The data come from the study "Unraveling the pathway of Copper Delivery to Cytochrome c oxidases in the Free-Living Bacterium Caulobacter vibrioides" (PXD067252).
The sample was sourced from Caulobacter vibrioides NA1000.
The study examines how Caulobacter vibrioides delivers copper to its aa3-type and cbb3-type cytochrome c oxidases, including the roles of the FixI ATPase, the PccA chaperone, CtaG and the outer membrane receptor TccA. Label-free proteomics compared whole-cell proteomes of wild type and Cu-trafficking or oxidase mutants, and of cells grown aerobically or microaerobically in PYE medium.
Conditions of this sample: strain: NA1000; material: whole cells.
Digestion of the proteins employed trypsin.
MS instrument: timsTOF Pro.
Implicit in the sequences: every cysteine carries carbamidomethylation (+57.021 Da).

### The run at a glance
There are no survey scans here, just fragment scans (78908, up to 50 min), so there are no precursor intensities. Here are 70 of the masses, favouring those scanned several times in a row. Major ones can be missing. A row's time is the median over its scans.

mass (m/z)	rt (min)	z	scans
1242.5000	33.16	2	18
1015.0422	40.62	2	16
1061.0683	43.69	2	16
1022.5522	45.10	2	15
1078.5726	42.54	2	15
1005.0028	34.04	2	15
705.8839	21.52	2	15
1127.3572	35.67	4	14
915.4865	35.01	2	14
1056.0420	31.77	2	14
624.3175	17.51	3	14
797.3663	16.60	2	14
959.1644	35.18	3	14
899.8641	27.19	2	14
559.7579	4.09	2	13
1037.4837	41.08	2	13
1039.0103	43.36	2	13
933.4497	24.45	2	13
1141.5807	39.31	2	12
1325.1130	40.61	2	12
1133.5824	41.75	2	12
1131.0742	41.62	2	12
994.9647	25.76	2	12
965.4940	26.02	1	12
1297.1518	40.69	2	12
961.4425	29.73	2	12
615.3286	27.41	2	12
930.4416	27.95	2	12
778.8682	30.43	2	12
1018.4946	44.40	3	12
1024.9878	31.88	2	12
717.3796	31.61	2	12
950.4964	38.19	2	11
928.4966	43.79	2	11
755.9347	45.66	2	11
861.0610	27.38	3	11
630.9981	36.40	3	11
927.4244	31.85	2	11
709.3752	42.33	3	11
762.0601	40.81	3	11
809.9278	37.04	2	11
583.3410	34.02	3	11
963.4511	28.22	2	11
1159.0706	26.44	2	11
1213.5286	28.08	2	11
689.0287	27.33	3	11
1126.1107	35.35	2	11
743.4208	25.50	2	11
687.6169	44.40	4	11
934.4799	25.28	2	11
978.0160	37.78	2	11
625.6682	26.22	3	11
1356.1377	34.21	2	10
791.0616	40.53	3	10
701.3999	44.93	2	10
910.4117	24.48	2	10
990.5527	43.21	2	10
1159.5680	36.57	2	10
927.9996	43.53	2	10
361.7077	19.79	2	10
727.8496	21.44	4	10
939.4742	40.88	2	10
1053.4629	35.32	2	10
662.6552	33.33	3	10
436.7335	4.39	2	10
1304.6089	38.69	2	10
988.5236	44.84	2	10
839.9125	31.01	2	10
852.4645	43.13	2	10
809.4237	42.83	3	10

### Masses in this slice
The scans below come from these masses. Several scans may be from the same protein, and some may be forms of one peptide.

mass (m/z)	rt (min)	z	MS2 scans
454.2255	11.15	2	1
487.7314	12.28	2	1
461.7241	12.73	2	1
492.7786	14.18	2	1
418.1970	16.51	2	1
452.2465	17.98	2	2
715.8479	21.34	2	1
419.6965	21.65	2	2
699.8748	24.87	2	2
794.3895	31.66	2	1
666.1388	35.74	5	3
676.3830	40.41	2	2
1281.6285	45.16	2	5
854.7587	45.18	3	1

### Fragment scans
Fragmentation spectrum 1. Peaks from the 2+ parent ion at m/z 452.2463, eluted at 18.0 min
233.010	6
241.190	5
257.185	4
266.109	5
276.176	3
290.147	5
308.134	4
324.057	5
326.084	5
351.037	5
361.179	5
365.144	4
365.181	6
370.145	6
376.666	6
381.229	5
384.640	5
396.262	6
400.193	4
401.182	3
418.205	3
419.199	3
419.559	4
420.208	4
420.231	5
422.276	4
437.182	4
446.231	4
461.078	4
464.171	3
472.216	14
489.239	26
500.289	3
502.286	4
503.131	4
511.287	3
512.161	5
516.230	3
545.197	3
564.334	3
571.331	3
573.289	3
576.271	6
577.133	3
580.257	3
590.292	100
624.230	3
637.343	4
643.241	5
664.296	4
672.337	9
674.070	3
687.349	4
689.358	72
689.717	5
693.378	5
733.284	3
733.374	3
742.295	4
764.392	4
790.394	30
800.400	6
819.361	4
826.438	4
Matched peaks:
* 290.147 = y2+
* 400.193 = y3-H2O+
* 401.182 = y3-NH3+
* 418.205 = y3+
* 472.216 = y4-NH3+
* 489.239 = y4+
* 590.292 = y5+
* 672.337 = y6-NH3+
* 689.358 = y6+
* 790.394 = y7+
Potential peptides: {"LTVTAQDR": "99%"}

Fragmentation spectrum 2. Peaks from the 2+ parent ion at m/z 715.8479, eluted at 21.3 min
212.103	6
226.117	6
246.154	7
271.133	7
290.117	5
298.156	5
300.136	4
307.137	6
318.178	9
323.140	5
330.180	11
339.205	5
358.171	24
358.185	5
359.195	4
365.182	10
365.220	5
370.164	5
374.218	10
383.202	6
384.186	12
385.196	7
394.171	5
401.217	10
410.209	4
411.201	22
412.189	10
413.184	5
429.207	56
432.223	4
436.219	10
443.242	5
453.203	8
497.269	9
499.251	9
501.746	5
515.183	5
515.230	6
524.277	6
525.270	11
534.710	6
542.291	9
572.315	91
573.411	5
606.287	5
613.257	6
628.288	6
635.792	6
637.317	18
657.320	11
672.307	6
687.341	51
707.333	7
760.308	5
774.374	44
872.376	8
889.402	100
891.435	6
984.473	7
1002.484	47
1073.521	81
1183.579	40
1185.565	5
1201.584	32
Matched peaks:
* 212.103 = b3-H2O+
* 246.154 = y2+
* 330.180 = a4+
* 358.171 = b4+
* 374.218 = y3+
* 401.217 = a5+
* 411.201 = b5-H2O+
* 429.207 = b5+
* 501.746 = y9++
* 524.277 = b6-H2O+
* 525.270 = b6-NH3+
* 542.291 = b6+
* 572.315 = y5+
* 657.320 = b7+
* 687.341 = y6+
* 707.333 = p-NH3++
* 774.374 = y7+
* 872.376 = y8-NH3+
* 889.402 = y8+
* 984.473 = y9-H2O+
* 1002.484 = y9+
* 1073.521 = y10+
* 1183.579 = y11-H2O+
* 1201.584 = y11+
Potential peptides: {"SAAQALDSDPTQAR": "99%"}

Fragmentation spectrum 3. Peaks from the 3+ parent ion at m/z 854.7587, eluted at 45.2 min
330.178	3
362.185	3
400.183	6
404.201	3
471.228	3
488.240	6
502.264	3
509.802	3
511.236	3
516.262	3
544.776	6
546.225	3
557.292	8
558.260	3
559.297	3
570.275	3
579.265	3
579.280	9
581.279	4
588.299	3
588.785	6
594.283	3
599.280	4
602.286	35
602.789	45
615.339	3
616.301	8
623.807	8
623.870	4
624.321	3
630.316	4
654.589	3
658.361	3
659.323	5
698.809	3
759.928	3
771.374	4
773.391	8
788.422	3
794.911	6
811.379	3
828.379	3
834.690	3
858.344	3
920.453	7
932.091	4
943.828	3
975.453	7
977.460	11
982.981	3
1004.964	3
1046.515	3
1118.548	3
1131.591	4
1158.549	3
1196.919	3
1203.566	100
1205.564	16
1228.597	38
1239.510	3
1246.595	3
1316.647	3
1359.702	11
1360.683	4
Matched peaks:
* 400.183 = b5+
* 471.228 = b6+
* 581.279 = b7-H2O+
* 599.280 = b7+
* 602.286 = y11++
* 602.789 = y11++ isotope
* 658.361 = y6+
* 771.374 = b9+
* 773.391 = y7+
* 828.379 = b10+
* 920.453 = y8+
* 975.453 = b11+
* 977.460 = y9+
* 1046.515 = y20++
* 1158.549 = b13-NH3+
* 1203.566 = y11+
* 1228.597 = b14-H2O+
* 1246.595 = b14+
* 1316.647 = y12+
* 1359.702 = b15+
Potential peptides: {"AAADAAQATGFLSALPEGFDTPVGER": "90%"}

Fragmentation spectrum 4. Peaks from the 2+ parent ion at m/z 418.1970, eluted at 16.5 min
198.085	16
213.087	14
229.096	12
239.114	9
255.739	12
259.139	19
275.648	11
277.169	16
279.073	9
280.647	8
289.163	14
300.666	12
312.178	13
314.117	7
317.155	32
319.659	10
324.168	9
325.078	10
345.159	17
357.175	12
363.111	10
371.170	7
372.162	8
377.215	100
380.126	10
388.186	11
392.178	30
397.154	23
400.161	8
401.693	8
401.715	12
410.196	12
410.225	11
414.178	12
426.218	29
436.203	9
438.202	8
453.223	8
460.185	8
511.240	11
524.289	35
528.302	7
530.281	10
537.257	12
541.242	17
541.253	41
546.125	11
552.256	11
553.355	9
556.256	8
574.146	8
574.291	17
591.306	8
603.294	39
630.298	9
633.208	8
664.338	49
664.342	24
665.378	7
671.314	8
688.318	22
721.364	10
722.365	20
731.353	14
Matched peaks:
* 289.163 = y3+
* 426.218 = y4+
* 541.253 = y5+
* 688.318 = y6+
Potential peptides: {"FFDHGGR": "85%", "other": "15%"}

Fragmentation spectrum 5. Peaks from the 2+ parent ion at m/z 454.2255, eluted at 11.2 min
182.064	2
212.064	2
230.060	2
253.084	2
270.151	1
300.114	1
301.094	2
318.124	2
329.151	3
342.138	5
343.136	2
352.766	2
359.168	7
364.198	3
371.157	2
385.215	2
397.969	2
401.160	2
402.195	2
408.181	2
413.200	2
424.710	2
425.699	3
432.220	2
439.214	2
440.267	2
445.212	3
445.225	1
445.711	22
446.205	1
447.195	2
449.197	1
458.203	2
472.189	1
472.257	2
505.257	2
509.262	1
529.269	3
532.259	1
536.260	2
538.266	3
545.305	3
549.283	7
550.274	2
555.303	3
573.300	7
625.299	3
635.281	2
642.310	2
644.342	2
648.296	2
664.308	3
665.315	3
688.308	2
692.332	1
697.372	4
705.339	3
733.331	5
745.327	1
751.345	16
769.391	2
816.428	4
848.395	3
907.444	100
Matched peaks:
* 318.124 = y2-NH3+
* 342.138 = b3-NH3+
* 359.168 = b3+
* 445.711 = p-NH3++
* 472.257 = b4+
* 532.259 = y4-NH3+
* 545.305 = a5+
* 549.283 = y4+
* 573.300 = b5+
* 664.308 = y5+
* 705.339 = a6+
* 733.331 = b6+
* 751.345 = y6+
* 907.444 = p+
Potential peptides: {"RSDLTCR": "99%"}

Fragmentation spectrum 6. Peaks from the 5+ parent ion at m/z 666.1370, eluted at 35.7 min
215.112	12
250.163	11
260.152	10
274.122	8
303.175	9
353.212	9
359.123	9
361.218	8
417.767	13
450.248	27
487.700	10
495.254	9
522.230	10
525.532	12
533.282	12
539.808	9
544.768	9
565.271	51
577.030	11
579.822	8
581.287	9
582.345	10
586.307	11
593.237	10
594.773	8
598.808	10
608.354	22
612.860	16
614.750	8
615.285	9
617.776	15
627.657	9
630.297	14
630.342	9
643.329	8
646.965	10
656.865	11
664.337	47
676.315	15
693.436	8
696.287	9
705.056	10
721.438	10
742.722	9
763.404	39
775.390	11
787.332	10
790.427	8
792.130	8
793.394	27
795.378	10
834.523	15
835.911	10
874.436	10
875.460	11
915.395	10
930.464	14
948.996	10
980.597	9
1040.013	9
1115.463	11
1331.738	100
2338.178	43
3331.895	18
Matched peaks: no assignments
Potential peptides: no confident match
Part of the spectrum fits: KQLTHLLIYNNGEHPHQAQNPEVVDFAGR (5+, m/z 665.94): y3+ 303.175, y4+ 450.248, y5+ 565.271, b5+ 608.354, y6+ 664.337, b6+ 721.438, y7+ 763.404, b7+ 834.523

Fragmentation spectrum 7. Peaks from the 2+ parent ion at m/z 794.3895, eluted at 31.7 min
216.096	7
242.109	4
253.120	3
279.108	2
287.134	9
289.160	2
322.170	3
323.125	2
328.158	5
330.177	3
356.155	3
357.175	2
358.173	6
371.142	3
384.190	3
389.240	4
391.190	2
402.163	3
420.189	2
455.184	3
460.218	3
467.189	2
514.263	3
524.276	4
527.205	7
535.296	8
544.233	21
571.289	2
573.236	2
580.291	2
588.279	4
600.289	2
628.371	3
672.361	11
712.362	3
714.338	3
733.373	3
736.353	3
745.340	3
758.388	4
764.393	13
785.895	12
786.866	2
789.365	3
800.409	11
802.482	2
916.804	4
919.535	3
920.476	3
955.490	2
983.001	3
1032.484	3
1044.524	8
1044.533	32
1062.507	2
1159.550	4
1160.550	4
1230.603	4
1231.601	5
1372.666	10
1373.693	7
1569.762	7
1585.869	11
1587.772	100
Matched peaks:
* 216.096 = b2+
* 287.134 = b3+
* 289.160 = y2+
* 328.158 = internal NAAA
* 330.177 = a4+
* 358.173 = b4+
* 514.263 = y9-NH3++
* 527.205 = b6-NH3+
* 535.296 = y4+
* 544.233 = b6+
* 580.291 = y10++
* 672.361 = y5+
* 800.409 = y7+
* 1044.533 = y9+
* 1159.550 = y10+
* 1160.550 = y10+ isotope
* 1230.603 = y11+
* 1231.601 = y11+ isotope
* 1372.666 = y13+
Potential peptides: {"TNAAADPFGAHFVNR": "99%"}

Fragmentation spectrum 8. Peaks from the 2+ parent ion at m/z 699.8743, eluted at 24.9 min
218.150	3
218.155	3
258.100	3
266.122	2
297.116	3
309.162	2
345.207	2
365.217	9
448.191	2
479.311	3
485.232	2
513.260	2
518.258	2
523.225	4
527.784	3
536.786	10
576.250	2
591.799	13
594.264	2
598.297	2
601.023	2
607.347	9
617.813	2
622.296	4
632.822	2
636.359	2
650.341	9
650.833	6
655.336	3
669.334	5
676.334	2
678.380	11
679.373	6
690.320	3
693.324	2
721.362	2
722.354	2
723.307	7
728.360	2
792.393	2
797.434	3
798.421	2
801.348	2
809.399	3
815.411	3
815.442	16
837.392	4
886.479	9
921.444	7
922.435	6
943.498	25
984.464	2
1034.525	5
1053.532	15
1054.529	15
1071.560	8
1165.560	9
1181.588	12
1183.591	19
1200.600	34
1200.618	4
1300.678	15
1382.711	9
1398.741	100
Matched peaks:
* 218.150 = y2+
* 365.217 = y3+
* 513.260 = b5+
* 591.799 = y11-H2O++
* 607.347 = y5+
* 617.813 = b12-H2O++
* 650.341 = y12++
* 678.380 = y6+
* 721.362 = b7+
* 792.393 = b8+
* 797.434 = y7-H2O+
* 798.421 = y7-NH3+
* 815.442 = y7+
* 886.479 = y8+
* 921.444 = b9+
* 943.498 = y9+
* 1034.525 = b10+
* 1054.529 = y10-NH3+
* 1071.560 = y10+
* 1181.588 = b11+
* 1200.600 = y11+
* 1398.741 = p+
Potential peptides: {"VVEQGAHAELFAK": "99%"}

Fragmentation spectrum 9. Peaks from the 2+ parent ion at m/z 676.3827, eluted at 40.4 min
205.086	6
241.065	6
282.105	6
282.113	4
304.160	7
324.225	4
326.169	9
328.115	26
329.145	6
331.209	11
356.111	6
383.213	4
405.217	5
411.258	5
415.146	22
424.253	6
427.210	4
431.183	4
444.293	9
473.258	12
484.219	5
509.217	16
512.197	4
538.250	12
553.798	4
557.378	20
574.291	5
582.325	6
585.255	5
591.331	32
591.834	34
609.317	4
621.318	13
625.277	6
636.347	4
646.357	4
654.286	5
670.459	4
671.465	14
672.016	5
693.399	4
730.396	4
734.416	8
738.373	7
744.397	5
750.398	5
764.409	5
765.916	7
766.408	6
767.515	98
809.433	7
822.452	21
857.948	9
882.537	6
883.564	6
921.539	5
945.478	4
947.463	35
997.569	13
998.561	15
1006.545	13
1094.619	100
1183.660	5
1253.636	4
Matched peaks:
* 326.169 = internal DPL
* 328.115 = internal PDD
* 331.209 = y3+
* 415.146 = internal SPDD
* 444.293 = y4+
* 538.250 = internal PDDPL
* 557.378 = y5+
* 582.325 = y11-H2O++
* 585.255 = b6+
* 591.331 = y11++
* 591.834 = y11++ isotope
* 670.459 = y6+
* 767.515 = y7+
* 882.537 = y8+
* 997.569 = y9+
* 1094.619 = y10+
Potential peptides: {"AVSPDDPLILVGR": "99%"}

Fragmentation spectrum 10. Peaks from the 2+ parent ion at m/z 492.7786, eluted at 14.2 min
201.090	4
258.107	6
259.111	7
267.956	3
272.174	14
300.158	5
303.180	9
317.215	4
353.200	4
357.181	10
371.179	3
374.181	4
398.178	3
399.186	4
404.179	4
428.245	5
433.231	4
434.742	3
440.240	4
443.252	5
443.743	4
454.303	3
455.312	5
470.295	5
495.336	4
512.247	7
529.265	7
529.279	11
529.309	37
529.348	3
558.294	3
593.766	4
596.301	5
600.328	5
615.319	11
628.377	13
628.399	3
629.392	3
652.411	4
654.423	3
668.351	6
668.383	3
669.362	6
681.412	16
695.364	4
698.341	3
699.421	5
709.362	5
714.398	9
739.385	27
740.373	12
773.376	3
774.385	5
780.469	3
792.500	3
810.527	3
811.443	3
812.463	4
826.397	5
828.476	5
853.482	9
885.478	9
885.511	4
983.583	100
Matched peaks:
* 258.107 = internal GEA
* 272.174 = y2+
* 300.158 = internal EAV
* 357.181 = b4+
* 529.309 = y4+
* 628.377 = y5+
* 681.412 = y6-H2O+
* 695.364 = b7-H2O+
* 699.421 = y6+
* 811.443 = y7-NH3+
* 885.478 = y8+
Potential peptides: {"VGEAVKEPR": "99%"}

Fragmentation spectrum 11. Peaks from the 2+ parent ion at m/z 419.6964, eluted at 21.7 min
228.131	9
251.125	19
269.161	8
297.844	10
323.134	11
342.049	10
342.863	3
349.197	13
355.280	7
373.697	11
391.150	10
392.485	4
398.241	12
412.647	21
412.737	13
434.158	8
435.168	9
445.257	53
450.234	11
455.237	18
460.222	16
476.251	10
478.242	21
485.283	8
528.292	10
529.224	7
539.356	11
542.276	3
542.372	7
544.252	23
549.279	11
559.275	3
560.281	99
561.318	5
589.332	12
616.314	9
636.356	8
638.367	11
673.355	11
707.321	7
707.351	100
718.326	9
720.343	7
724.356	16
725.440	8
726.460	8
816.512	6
Matched peaks:
* 251.125 = a2+
* 445.257 = y4+
* 542.276 = y5-H2O+
* 560.281 = y5+
* 707.351 = y6+
Potential peptides: {"MFDGNVR": "90%"}

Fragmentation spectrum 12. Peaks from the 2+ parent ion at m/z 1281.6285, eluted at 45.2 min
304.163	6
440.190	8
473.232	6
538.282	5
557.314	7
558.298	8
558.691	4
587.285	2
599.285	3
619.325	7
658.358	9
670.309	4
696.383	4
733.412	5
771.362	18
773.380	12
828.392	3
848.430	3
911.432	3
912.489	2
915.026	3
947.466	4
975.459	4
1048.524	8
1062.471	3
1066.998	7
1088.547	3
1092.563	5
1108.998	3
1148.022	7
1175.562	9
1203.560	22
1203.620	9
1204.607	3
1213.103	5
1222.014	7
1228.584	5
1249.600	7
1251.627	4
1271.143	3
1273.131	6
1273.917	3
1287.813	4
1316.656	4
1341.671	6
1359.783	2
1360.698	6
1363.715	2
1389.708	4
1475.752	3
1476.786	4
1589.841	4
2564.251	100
Same neutral mass as scan 3, at another charge and at about the same time. Shared peaks include that scan's b7+, b9+, b10+, b11+, y6+, y7+, y11+ and y12+.
Matched peaks:
* 304.163 = y2+
* 557.314 = y5+
* 599.285 = b7+
* 658.358 = y6+
* 670.309 = b8+
* 771.362 = b9+
* 773.380 = y7+
* 828.392 = b10+
* 947.466 = a11+
* 975.459 = b11+
* 1088.547 = b12+
* 1175.562 = b13+
* 1203.560 = y11+
* 1228.584 = b14-H2O+
* 1273.131 = p-NH3++
* 1316.656 = y12+
* 1341.671 = b15-H2O+
Potential peptides: {"AAADAAQATGFLSALPEGFDTPVGER": "99%"}

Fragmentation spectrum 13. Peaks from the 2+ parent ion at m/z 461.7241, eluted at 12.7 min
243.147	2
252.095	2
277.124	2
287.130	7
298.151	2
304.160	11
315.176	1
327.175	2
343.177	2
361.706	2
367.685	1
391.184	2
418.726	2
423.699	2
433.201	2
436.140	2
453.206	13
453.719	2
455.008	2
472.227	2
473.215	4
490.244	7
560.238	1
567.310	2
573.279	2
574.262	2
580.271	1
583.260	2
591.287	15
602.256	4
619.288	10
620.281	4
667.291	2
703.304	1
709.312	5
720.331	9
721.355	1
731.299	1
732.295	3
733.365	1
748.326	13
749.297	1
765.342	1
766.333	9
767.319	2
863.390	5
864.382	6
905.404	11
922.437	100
Matched peaks: no assignments
Potential peptides: none found

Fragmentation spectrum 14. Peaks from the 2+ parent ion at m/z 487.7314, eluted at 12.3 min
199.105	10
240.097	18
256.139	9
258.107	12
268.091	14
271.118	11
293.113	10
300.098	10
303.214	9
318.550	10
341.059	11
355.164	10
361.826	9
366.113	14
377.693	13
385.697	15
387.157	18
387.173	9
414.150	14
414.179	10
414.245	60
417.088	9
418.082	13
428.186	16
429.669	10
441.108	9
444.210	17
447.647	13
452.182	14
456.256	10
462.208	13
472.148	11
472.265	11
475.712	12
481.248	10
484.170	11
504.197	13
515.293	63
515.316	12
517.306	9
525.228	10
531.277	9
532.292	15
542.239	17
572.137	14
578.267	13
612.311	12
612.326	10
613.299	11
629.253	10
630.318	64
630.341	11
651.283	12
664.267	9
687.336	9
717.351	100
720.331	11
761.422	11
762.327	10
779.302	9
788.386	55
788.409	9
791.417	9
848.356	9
Matched peaks:
* 199.105 = internal TP
* 240.097 = b3-H2O+
* 258.107 = b3+
* 414.245 = y4+
* 515.293 = y5+
* 612.311 = y6-H2O+
* 630.318 = y6+
* 717.351 = y7+
* 788.386 = y8+
Potential peptides: {"ADASDTPAAR": "99%"}

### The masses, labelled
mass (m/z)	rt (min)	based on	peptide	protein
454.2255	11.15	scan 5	RSDLTCR	cleD
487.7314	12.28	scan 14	ADASDTPAAR	cleD
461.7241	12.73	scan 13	no label	-
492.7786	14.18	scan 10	VGEAVKEPR	cleD
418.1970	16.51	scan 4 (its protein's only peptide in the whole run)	FFDHGGR	FAD:protein FMN transferase (A0A0H3CAW7) (rests on one peptide)
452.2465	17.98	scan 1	LTVTAQDR	Multidrug/protein/lipid ABC transporter family, ATP-binding and permease protein (A0A0H3CD50)
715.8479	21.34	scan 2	SAAQALDSDPTQAR	cleD
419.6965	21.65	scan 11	MFDGNVR	a variant or close relative of cleD
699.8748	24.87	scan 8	VVEQGAHAELFAK	Multidrug/protein/lipid ABC transporter family, ATP-binding and permease protein (A0A0H3CD50)
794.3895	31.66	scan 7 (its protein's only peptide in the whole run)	TNAAADPFGAHFVNR	TonB-dependent receptor (A0A0H3C649) (rests on one peptide)
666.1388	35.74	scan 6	no label	-
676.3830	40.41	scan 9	AVSPDDPLILVGR	rimM
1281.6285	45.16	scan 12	AAADAAQATGFLSALPEGFDTPVGER	Multidrug/protein/lipid ABC transporter family, ATP-binding and permease protein (A0A0H3CD50)
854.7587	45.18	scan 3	AAADAAQATGFLSALPEGFDTPVGER	Multidrug/protein/lipid ABC transporter family, ATP-binding and permease protein (A0A0H3CD50)

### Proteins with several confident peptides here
- Scans 1, 3, 8 and 12: 3 peptides of Multidrug/protein/lipid ABC transporter family, ATP-binding and permease protein (CCNA_03383, A0A0H3CD50). These scans cover residues 221-228, 484-509 and 588-600 of its 617 residues.
- Scans 2, 5, 10, 11 and 14: 5 peptides of Two-component receiver protein CleD (cleD, A0A0H3CCM2) or of its close relatives.